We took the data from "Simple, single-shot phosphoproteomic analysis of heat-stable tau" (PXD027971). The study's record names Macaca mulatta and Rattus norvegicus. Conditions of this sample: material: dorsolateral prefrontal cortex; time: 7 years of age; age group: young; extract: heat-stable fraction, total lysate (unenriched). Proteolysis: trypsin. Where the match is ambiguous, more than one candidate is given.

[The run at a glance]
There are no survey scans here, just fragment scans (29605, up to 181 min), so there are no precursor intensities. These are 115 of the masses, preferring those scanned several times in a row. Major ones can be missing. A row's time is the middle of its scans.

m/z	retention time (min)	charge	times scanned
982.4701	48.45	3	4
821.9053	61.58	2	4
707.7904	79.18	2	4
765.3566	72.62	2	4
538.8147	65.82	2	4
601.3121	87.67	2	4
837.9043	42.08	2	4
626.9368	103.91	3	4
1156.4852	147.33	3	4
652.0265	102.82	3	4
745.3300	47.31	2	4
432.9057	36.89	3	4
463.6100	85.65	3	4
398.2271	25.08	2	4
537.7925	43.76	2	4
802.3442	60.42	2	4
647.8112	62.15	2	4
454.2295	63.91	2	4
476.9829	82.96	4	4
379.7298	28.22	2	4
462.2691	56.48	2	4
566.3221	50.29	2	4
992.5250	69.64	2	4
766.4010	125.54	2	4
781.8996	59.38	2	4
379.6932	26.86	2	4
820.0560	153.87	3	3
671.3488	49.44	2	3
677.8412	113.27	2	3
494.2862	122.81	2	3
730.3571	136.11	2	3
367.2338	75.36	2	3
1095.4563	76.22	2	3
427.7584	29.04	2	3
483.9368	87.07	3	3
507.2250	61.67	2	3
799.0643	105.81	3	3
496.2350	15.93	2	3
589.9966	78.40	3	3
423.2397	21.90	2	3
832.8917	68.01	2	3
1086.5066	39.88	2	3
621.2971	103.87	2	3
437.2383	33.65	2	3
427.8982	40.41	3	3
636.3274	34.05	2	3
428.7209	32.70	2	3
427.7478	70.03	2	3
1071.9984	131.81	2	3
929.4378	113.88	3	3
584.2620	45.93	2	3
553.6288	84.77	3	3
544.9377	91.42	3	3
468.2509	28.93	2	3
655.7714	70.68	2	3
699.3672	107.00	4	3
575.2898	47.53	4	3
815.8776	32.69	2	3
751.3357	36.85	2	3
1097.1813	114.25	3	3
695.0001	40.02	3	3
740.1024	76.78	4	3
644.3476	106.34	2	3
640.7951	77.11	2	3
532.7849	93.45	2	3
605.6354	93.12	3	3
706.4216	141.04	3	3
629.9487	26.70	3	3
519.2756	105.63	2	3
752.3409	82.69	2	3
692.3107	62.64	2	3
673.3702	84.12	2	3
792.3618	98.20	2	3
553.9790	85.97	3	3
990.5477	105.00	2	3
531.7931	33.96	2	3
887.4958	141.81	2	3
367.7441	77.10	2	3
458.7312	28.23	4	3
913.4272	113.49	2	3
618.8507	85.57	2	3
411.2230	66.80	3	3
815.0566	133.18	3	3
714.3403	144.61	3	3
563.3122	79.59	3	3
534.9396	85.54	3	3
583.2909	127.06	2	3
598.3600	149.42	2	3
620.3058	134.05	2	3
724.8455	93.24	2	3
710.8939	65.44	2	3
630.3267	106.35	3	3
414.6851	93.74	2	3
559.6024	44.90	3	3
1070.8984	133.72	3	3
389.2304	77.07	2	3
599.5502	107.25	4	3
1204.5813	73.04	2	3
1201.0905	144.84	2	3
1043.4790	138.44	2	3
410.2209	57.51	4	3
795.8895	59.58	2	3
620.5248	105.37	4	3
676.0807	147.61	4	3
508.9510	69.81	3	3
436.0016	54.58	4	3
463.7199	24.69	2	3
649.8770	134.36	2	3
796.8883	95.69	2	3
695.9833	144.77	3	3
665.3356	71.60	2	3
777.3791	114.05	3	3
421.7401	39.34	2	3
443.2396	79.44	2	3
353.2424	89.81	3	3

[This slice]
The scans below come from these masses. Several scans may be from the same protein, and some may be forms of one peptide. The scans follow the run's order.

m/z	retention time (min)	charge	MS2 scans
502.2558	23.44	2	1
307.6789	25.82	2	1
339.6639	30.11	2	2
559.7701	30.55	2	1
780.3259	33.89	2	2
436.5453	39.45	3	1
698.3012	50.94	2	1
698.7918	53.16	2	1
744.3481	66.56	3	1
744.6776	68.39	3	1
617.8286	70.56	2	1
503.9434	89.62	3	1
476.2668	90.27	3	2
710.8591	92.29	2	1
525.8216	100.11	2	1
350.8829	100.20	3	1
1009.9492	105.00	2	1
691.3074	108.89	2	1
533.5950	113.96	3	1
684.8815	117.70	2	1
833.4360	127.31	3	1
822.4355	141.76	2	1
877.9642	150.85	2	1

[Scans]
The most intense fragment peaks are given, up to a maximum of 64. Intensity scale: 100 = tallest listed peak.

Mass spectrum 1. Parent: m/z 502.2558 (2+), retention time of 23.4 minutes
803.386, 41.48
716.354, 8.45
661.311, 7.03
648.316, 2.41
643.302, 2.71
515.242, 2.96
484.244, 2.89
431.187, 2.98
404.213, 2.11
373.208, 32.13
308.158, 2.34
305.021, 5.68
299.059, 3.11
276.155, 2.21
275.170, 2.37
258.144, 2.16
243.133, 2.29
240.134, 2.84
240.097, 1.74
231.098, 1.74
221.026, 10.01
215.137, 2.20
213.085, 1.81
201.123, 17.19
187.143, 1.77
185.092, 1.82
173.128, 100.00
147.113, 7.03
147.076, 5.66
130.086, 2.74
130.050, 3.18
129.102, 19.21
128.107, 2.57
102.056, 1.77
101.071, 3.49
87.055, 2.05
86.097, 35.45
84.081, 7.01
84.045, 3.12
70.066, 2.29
What it could be:
1) SISSQQPEK | 99%
Ions assigned:
ion	m/z
a2	173.13
y7	803.39
imm(L/I)	86.10
y3	373.21
y1-H2O	129.10
b2	201.12
y6	716.35
y1	147.11
imm(K-NH3)	84.08
imm(Q)	101.07
imm(E-H2O)	84.05
int. SSQQ	431.19
y4-NH3	484.24
y1-NH3	130.09
imm(P)	70.07
y2	276.16
y2-H2O	258.14
imm(E)	102.06

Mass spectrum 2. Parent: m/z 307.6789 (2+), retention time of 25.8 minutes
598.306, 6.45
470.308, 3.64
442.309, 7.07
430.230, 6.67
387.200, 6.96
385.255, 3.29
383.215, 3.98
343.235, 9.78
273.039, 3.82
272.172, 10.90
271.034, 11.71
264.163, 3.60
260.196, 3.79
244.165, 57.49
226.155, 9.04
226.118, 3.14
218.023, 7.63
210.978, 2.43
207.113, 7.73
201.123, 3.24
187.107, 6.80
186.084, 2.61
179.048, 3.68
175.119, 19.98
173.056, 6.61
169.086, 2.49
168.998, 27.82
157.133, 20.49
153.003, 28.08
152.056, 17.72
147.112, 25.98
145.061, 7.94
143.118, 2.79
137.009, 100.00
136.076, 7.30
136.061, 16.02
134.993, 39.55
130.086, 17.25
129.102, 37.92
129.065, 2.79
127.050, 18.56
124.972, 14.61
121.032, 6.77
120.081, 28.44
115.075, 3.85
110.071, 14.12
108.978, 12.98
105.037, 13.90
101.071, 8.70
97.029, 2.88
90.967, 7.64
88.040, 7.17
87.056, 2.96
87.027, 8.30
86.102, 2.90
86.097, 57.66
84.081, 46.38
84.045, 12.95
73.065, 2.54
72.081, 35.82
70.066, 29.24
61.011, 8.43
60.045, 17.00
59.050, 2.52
What it could be: no confident match

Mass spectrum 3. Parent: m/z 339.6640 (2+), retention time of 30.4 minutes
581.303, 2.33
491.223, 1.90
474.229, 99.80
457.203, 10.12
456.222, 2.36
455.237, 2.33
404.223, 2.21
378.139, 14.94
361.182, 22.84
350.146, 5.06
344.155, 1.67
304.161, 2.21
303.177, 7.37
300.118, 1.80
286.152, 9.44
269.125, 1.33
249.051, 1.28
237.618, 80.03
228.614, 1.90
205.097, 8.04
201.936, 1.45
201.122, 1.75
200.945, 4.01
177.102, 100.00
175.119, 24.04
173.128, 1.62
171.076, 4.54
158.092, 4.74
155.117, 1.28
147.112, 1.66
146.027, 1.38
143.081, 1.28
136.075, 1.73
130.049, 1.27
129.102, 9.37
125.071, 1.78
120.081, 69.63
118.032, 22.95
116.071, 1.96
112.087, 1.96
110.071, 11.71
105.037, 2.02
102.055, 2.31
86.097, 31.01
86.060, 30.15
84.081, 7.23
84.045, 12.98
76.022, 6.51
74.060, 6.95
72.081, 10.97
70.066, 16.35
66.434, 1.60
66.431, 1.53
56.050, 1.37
What it could be: unknown

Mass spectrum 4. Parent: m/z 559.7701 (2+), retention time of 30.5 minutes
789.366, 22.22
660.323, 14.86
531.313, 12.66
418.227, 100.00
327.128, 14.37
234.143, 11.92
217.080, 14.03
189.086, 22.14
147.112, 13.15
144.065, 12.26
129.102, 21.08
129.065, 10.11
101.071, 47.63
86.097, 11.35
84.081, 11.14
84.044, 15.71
What it could be:
1) DTQQDIPSSK | 99%
Ions assigned:
ion	m/z
y4	418.23
imm(Q)	101.07
a2	189.09
y1-H2O	129.10
imm(Q-NH3)	84.04
b3-H2O	327.13
b2	217.08
y1	147.11
y5	531.31
y2	234.14
imm(L/I)	86.10
imm(K-NH3)	84.08

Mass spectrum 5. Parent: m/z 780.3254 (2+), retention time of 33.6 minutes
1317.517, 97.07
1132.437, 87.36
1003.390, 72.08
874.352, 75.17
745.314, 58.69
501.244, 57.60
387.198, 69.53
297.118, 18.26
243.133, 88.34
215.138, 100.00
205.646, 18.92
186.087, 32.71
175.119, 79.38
What it could be:
1) LEGQEEEEDNPDR | 99%
Ions assigned:
ion	m/z
a2	215.14
y11	1317.52
b2	243.13
y9	1132.44
y1	175.12
y7	874.35
y8	1003.39
y3	387.20
y6	745.31
y4	501.24
int. GQ	186.09

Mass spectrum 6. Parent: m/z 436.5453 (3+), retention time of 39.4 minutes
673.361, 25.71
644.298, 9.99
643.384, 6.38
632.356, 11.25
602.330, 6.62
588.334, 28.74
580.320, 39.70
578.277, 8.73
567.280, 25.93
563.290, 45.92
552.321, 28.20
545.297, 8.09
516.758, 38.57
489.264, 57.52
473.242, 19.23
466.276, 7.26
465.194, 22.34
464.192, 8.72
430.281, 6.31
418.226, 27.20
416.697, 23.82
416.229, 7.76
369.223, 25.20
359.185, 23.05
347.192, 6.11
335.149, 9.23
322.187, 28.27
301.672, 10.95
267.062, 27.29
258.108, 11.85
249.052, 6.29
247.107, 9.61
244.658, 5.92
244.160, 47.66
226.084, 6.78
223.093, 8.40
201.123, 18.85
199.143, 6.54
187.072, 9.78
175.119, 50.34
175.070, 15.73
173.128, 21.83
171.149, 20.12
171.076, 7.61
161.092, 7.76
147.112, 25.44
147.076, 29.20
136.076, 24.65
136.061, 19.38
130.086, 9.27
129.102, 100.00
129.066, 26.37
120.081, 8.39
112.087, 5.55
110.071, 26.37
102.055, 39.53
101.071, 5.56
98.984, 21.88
What it could be:
1) SSTSIDDDVGRR | 99%
Ions assigned:
ion	m/z
y1	175.12
y4(2+)	244.16
y9(2+)	516.76
a2	147.08
y10(2+)	567.28
y7(2+)	416.70
y6(2+)	359.19
y8(2+)	473.24
b2	175.07
b3-H2O	258.11
y5(2+)	301.67
y5	602.33
imm(R-NH3)	112.09

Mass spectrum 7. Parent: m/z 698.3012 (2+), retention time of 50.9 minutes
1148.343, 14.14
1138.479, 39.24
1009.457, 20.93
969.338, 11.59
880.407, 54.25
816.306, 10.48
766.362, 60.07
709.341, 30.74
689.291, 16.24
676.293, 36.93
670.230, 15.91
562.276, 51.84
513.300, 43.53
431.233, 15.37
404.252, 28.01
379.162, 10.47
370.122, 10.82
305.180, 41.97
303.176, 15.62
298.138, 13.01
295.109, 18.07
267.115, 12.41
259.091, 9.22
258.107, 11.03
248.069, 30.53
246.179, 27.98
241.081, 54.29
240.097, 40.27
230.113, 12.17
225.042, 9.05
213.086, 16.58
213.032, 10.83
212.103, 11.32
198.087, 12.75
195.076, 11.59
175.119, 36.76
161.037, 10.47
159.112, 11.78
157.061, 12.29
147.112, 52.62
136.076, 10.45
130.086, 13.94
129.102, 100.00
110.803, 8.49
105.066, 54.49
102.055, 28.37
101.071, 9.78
What it could be:
1) QEEENGFMQQR | 99%
Ions assigned:
ion	m/z
y6	766.36
b2-NH3	241.08
y7	880.41
y4	562.28
b2-H2O	240.10
y9	1138.48
y1	175.12
y5	709.34
imm(E)	102.06
y8	1009.46
precursor-H2O(2+)	689.29
b6-NH3	670.23
y2	303.18
y3	431.23
a2	230.11
b2	258.11
b3-NH3	370.12
b7-H2O	816.31
a1	101.07
int. EE	259.09

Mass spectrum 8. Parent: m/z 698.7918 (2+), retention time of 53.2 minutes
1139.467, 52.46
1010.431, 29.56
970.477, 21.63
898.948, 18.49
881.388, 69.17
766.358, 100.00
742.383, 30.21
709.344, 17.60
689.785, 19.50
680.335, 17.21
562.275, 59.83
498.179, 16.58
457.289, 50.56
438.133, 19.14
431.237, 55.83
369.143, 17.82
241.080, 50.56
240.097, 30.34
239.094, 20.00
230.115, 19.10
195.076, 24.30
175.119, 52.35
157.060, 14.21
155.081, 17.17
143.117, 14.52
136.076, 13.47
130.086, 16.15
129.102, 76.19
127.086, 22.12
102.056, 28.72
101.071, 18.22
Compared with scan 7, this peptide measures about 0.98 Da heavier. The peaks in common include scan 7's y1, y3, y4, y5 and y6. Shifted by that mass: scan 7's y7 to 881.39, y8 to 1010.43, y9 to 1139.47.
What it could be:
1) QEEEN[Deamidated]GFMQQR | 99%
Ions assigned:
ion	m/z
y6	766.36
y7	881.39
y4	562.28
y3	431.24
y9	1139.47
y1	175.12
b2-NH3	241.08
b2-H2O	240.10
y8	1010.43
imm(E)	102.06
precursor-H2O(2+)	689.79
a2	230.12
a1	101.07
b3-H2O	369.14
y5	709.34
b4-H2O	498.18

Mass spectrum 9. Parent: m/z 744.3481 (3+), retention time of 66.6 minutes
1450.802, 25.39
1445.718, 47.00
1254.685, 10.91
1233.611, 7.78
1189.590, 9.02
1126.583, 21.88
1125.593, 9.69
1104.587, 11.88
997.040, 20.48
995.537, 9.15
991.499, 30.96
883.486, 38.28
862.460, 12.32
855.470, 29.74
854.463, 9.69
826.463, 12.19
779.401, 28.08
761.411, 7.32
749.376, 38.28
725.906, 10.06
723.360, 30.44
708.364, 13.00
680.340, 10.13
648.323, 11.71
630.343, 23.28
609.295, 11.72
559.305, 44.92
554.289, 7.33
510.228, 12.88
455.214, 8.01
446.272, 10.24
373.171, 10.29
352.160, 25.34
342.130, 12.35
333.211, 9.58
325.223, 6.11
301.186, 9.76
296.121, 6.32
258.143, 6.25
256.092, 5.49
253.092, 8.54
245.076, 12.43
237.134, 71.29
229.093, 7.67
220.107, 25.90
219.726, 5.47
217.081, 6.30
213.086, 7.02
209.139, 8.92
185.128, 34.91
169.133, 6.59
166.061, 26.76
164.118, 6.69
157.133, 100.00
What it could be:
1) AIEDEGGNPDEIEITSDGNKK | 90%
Ions assigned:
ion	m/z
a2	157.13
y13	1445.72
y7	749.38
b2	185.13
y9	991.50
y13(2+)	723.36
int. PDE	342.13
y8	862.46
y10	1104.59
y6	648.32
y4	446.27
int. PDEI	455.21
y11	1233.61
int. GGN	229.09
Apparently also in the isolation window: VHDSAVVAPVKNQGPVAPESVK [z=3] - b2 237.13, y3 333.21, b3 352.16, b5 510.23, y5 559.31, b6 609.30, y6 630.34, b7 708.36, b8 779.40, y8 826.46, y9 883.49, y11 1125.59

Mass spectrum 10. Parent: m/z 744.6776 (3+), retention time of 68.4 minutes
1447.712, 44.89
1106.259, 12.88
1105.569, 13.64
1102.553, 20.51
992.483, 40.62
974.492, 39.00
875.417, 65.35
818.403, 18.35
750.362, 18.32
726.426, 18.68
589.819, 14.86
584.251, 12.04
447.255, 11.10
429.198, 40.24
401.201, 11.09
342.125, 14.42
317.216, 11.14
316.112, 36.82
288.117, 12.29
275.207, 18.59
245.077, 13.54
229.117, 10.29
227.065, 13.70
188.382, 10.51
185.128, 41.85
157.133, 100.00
Against scan 9, the neutral mass is about 0.99 Da heavier. The peaks in common include scan 9's b2. Moved by the same mass: that scan's y4 to 447.26, y7 to 750.36, y9 to 992.48, y10 to 1105.57.
What it could be:
1) AIEDEGGNPDEIEITSDGN[Deamidated]KK | 90%
Ions assigned:
ion	m/z
a2	157.13
b2	185.13
y9	992.48
b4	429.20
y2	275.21
y7	750.36
int. ED-H2O	227.07
y10	1105.57
int. ED	245.08
int. PDEIE	584.25
y4	447.26
a4	401.20

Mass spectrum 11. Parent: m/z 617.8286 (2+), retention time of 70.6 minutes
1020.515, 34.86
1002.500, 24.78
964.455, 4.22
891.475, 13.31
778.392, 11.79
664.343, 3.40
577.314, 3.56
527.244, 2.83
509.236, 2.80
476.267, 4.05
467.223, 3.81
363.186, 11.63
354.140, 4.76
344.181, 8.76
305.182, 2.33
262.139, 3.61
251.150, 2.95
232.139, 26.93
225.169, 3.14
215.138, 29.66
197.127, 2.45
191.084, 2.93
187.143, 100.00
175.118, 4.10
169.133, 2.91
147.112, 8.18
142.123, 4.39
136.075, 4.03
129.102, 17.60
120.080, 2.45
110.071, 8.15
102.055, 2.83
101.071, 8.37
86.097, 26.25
What it could be:
1) TIELNSTITDK | 99%
Ions assigned:
ion	m/z
a2	187.14
y9	1020.52
b2	215.14
imm(L/I)	86.10
y9-H2O	1002.50
y1-H2O	129.10
y8	891.48
y7	778.39
y3	363.19
b3	344.18
y1	147.11
y4	476.27
y2	262.14
y5	577.31
y6	664.34
imm(E)	102.06
b2-H2O	197.13

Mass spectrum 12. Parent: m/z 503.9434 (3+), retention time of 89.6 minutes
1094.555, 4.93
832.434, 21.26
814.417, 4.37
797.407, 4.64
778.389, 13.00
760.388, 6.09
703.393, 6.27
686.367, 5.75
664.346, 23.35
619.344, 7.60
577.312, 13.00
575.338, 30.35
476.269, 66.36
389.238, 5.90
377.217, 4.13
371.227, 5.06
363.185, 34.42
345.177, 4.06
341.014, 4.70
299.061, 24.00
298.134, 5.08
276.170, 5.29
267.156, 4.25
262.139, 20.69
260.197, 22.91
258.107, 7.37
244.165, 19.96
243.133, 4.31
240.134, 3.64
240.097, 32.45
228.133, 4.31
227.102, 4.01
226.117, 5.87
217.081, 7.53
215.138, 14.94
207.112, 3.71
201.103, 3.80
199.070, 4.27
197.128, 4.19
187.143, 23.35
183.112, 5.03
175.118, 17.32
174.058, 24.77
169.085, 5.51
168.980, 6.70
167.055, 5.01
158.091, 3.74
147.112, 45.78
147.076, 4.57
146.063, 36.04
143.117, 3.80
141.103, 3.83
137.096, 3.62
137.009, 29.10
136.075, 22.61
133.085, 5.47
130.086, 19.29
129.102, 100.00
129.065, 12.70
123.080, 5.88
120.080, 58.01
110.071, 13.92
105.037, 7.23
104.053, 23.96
Compared with scan 11, this peptide measures about 275.17 Da heavier. The peaks in common include that scan's y1, y2, y3, y4, y5, y6 and y7. Shifted by that mass: scan 11's b3 to 619.34 (b5 here).
What it could be:
1) FKTIELNSTITDK | 99%
Ions assigned:
ion	m/z
y1-H2O	129.10
y4	476.27
imm(F)	120.08
y1	147.11
y3	363.19
y6	664.35
y2	262.14
y1-NH3	130.09
y5	577.31
y7	778.39
b5	619.34
y7-H2O	760.39
b2	276.17
b3	377.22
y3-H2O	345.18

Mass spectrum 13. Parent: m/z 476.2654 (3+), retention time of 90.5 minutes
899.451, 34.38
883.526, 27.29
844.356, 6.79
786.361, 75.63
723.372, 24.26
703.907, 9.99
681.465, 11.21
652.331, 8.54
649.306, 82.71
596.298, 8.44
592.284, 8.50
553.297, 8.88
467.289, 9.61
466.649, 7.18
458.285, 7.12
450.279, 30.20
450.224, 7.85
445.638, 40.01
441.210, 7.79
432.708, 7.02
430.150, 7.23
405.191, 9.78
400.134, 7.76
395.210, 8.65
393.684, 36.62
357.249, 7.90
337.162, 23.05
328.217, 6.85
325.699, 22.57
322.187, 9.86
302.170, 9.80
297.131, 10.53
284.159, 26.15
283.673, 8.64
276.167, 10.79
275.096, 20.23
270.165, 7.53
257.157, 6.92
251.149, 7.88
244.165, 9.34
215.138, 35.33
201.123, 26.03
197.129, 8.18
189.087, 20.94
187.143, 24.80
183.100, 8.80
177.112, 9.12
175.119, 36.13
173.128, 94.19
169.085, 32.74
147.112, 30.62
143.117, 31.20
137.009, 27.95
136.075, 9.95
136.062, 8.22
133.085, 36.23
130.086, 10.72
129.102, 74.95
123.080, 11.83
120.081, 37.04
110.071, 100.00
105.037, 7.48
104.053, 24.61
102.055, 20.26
What it could be:
1) LSTLILHGGGTVCR | 99%
Ions assigned:
ion	m/z
imm(H)	110.07
a2	173.13
y7	649.31
y8	786.36
y8(2+)	393.68
y1	175.12
y9	899.45
b3-H2O	284.16
b2	201.12
b3	302.17
y6	592.28
y9(2+)	450.22

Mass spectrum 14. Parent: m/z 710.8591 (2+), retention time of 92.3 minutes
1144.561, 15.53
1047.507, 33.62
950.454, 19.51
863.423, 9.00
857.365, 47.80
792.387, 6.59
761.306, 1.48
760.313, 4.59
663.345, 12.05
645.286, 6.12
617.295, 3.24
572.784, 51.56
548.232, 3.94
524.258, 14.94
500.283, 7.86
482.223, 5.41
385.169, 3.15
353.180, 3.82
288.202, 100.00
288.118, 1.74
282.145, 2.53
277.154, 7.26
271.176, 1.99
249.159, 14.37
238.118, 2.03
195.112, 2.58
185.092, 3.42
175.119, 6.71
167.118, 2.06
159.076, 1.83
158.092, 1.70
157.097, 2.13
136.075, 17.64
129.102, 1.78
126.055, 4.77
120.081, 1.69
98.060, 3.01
What it could be:
1) LYPPSAEYPDLR | 99%
Ions assigned:
ion	m/z
y2	288.20
y10(2+)	572.78
y9	1047.51
y8	950.45
imm(Y)	136.08
y10	1144.56
y9(2+)	524.26
a2	249.16
y5	663.35
y7	863.42
y4	500.28
b2	277.15
y1	175.12
y6	792.39
int. PPSAEY	645.29
int. PPSAE	482.22
int. PSAEY	548.23
int. PPSA	353.18
int. PS	185.09
int. PSAE	385.17
int. PP	195.11
int. PPS	282.15
int. PS-CO	157.10
int. PP-CO	167.12
y2-NH3	271.18
int. SA	159.08
int. SAE	288.12
y1-NH3	158.09

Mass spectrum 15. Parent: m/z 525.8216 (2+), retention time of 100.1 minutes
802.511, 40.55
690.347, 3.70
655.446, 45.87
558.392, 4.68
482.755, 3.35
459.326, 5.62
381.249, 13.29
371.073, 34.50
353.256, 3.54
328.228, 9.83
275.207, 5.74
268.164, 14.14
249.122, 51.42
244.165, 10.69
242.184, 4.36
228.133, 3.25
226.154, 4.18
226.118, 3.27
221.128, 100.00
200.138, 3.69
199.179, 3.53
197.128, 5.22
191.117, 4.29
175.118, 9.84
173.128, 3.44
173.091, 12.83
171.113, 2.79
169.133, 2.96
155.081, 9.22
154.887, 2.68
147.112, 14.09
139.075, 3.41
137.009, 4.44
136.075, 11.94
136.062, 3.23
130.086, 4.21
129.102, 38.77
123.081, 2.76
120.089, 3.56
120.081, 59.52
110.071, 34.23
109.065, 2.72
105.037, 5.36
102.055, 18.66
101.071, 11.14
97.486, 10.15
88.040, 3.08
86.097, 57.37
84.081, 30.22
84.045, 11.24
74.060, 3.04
What it could be:
1) TFFPVALKK | 99%
Ions assigned:
ion	m/z
a2	221.13
imm(F)	120.08
imm(L/I)	86.10
b2	249.12
y6	655.45
y7	802.51
y1-H2O	129.10
imm(K-NH3)	84.08
int. PVA	268.16
y1	147.11
int. PVAL	381.25
y6(2+)	328.23
y2	275.21
y4	459.33
int. PV	197.13
y5	558.39
int. LK	242.18
y1-NH3	130.09
a1	74.06
int. PV-CO	169.13
int. VA	171.11

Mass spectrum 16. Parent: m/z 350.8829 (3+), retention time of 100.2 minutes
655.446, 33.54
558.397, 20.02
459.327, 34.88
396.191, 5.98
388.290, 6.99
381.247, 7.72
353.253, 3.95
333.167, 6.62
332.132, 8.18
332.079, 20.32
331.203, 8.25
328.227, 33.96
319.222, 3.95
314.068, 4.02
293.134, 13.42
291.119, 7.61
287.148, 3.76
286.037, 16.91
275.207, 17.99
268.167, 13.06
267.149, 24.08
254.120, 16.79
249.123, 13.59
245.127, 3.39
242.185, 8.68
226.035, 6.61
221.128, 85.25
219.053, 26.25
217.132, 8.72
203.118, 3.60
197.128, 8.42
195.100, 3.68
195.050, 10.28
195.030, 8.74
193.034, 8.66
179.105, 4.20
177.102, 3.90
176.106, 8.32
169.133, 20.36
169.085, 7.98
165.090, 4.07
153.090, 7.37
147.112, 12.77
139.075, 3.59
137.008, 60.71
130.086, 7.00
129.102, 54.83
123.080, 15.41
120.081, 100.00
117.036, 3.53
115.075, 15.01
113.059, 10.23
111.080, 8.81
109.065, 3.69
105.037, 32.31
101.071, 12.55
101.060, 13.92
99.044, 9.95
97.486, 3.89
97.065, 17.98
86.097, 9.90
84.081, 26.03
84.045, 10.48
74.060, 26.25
The same neutral mass as scan 15, in a different charge state and at about the same time. The peaks in common include scan 15's b2, y1, y2, y4, y5, y6 and y6(2+).
What it could be:
1) TFFPVALKK | 99%
Ions assigned:
ion	m/z
imm(F)	120.08
a2	221.13
y1-H2O	129.10
y4	459.33
y6(2+)	328.23
y6	655.45
y1(2+)	74.06
imm(K-NH3)	84.08
y5	558.40
y2	275.21
b2	249.12
y1	147.11
imm(L/I)	86.10
int. PVAL	381.25
y1-NH3	130.09
y3	388.29
b3	396.19

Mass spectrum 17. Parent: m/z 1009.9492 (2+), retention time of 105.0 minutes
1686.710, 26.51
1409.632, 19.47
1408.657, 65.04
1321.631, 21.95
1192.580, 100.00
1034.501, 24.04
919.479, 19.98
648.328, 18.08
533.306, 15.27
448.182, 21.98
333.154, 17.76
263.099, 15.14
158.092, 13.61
What it could be:
1) NAFDYSEGTDTAVDLTSGR | 99%
Ions assigned:
ion	m/z
y12	1192.58
y14	1408.66
y10	1034.50
b4	448.18
y13	1321.63
y9	919.48
y6	648.33
b3	333.15
y5	533.31
a2	158.09

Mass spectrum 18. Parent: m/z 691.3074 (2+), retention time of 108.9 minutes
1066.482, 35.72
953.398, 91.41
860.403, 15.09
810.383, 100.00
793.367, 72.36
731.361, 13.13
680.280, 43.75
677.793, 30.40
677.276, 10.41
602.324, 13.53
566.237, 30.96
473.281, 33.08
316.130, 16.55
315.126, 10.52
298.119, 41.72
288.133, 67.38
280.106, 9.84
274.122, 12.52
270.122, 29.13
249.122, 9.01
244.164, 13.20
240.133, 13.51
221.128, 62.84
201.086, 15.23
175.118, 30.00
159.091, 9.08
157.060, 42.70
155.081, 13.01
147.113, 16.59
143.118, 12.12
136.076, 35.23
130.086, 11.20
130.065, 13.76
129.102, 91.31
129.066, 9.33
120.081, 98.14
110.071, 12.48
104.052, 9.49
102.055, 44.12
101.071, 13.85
What it could be:
1) EWLC[Carbamidomethyl]LNC[Carbamidomethyl]QMK | 99%
Ions assigned:
ion	m/z
y7	953.40
y1-H2O	129.10
y6	793.37
a2	288.13
a1	102.06
y5	680.28
b2-H2O	298.12
y8	1066.48
y4	566.24
y1	147.11
b2	316.13
imm(Q)	101.07
y1-NH3	130.09
imm(M)	104.05
imm(W)	159.09

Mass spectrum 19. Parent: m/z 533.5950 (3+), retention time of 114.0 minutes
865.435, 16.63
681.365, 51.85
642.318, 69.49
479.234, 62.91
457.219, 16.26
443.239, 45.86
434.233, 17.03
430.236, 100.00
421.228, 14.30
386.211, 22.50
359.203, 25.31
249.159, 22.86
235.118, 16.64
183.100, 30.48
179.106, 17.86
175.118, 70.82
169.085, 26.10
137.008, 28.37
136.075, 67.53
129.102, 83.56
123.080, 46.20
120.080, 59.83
What it could be: unidentified

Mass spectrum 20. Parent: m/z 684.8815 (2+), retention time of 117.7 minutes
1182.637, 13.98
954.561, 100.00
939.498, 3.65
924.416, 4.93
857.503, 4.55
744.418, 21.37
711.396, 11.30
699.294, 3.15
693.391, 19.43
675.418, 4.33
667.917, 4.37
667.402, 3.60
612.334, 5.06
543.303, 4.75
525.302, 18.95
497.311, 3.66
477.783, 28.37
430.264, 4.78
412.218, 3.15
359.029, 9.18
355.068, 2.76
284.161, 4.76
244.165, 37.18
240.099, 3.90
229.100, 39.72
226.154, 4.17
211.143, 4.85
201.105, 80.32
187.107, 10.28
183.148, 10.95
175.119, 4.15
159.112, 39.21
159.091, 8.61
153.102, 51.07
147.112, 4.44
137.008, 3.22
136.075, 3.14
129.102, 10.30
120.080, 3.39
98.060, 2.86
What it could be:
1) SVPMPLSNISVPK | 99%
Ions assigned:
ion	m/z
y9	954.56
int. PM-CO	201.11
int. PM	229.10
a2	159.11
y2	244.17
y9(2+)	477.78
y7	744.42
int. PLSNI	525.30
y11	1182.64
int. PL-CO	183.15
y1-H2O	129.10
b2	187.11
int. PLSNIS	612.33
int. PL	211.14
y4	430.26
b3	284.16
y10(2+)	543.30
y8	857.50
y1	147.11
y2-H2O	226.15
b9	939.50
int. PLSN	412.22

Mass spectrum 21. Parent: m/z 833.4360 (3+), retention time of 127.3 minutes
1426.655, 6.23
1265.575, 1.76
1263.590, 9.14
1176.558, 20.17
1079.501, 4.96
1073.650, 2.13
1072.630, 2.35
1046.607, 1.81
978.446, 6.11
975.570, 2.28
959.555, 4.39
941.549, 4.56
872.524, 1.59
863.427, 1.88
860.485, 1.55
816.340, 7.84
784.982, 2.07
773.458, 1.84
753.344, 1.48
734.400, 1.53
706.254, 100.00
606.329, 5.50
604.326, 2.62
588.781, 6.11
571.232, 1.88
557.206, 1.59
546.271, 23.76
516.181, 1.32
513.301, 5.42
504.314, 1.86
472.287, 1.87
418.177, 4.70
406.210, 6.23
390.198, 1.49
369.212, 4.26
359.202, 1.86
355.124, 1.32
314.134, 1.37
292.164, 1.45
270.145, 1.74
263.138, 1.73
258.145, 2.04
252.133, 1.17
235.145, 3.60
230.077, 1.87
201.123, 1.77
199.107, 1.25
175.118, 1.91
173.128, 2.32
What it could be:
1) VYKLPTAVSLYSPTDEQSIMQK | 99%
Ions assigned:
ion	m/z
y10	1176.56
y11	1263.59
y3	406.21
y12	1426.66
y8	978.45
y10(2+)	588.78
y5	606.33
y9	1079.50
b9-H2O	941.55
b9	959.56
int. PTAV	369.21
a2	235.15
b10	1072.63
y2-NH3	258.15
int. PTDEQ	571.23
y7	863.43
b4	504.31
b7	773.46
int. PTA	270.15
b2	263.14
b8	872.52
int. PTD	314.13
int. PTA-H2O	252.13

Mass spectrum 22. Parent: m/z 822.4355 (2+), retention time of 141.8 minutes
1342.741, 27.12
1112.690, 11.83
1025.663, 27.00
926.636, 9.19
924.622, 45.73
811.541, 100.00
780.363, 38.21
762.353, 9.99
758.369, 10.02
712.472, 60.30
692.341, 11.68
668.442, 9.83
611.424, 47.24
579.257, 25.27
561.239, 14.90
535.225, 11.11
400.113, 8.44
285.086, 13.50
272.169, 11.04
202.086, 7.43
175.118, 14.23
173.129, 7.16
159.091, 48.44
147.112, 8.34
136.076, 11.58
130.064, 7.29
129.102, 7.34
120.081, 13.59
What it could be:
1) WDDDSTIVTPIILR | 99%
Ions assigned:
ion	m/z
y7	811.54
y6	712.47
imm(W)	159.09
y5	611.42
y8	924.62
y12	1342.74
y9	1025.66
y1	175.12
y10	1112.69

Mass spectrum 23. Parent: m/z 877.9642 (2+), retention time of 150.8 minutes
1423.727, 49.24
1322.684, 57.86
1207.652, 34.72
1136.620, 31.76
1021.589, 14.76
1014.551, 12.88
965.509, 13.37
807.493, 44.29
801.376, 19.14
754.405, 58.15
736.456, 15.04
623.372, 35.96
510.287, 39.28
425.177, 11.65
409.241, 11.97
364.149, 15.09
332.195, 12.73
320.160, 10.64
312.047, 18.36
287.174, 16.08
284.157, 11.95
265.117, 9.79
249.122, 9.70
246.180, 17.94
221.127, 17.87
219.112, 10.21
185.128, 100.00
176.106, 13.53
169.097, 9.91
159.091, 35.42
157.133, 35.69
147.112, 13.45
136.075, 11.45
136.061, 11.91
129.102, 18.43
What it could be:
1) IAFTDADDVAILTYVK | 99%
Ions assigned:
ion	m/z
b2	185.13
y12	1322.68
y13	1423.73
y7	807.49
y4	510.29
y5	623.37
a2	157.13
y11	1207.65
y10	1136.62
y1-H2O	129.10
y2	246.18
int. FT-CO	221.13
int. FTD	364.15
y6	736.46
y9	1021.59
y1	147.11
b3	332.20
y3	409.24
imm(Y)	136.08
int. AFT	320.16
int. AF	219.11
int. TY	265.12
int. FT	249.12

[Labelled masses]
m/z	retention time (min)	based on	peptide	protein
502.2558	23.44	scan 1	SISSQQPEK	PCLO
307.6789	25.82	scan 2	not assigned	-
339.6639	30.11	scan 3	not assigned	-
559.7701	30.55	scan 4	DTQQDIPSSK	PCLO
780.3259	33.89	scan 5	LEGQEEEEDNPDR	CHGA
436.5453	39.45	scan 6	SSTSIDDDVGRR	PCLO
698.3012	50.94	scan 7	QEEENGFMQQR	PCLO
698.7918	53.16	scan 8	QEEEN[Deamidated]GFMQQR	PCLO
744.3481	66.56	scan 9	AIEDEGGNPDEIEITSDGNKK	Scaffold attachment factor B1 isoform 2 (H9FY80)
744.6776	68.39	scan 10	AIEDEGGNPDEIEITSDGN[Deamidated]KK	Scaffold attachment factor B1 isoform 2 (H9FY80)
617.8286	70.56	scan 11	TIELNSTITDK	PCLO
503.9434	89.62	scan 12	FKTIELNSTITDK	PCLO
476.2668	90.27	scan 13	LSTLILHGGGTVCR	TERF2IP
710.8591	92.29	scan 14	LYPPSAEYPDLR	Creatine kinase U-type, mitochondrial (F7B6Y1)
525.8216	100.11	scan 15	TFFPVALKK	ZC2HC1A
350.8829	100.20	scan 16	TFFPVALKK	ZC2HC1A
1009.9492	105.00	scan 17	NAFDYSEGTDTAVDLTSGR	PCLO
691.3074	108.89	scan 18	EWLC[Carbamidomethyl]LNC[Carbamidomethyl]QMK	PCLO
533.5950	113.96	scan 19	not assigned	-
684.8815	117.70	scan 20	SVPMPLSNISVPK	GLCCI1
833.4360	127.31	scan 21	VYKLPTAVSLYSPTDEQSIMQK	PCLO
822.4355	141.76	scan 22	WDDDSTIVTPIILR	PLCB1
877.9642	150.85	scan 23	IAFTDADDVAILTYVK	TERF2IP

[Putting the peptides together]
- Scans 1, 4, 6, 7, 8, 11, 12, 17, 18 and 21: 9 peptides of Protein piccolo (PCLO, F7HKA9). These scans cover residues 238-246, 614-623, 1460-1469, 1593-1604, 1645-1657, 1861-1882, 1955-1965 and 2989-3007 of its 5181 residues.
- Scans 13 and 23: 2 peptides of Telomeric repeat-binding factor 2-interacting protein 1 (TERF2IP, H9FW07). These scans cover residues 42-55 and 134-149 of its 400 residues.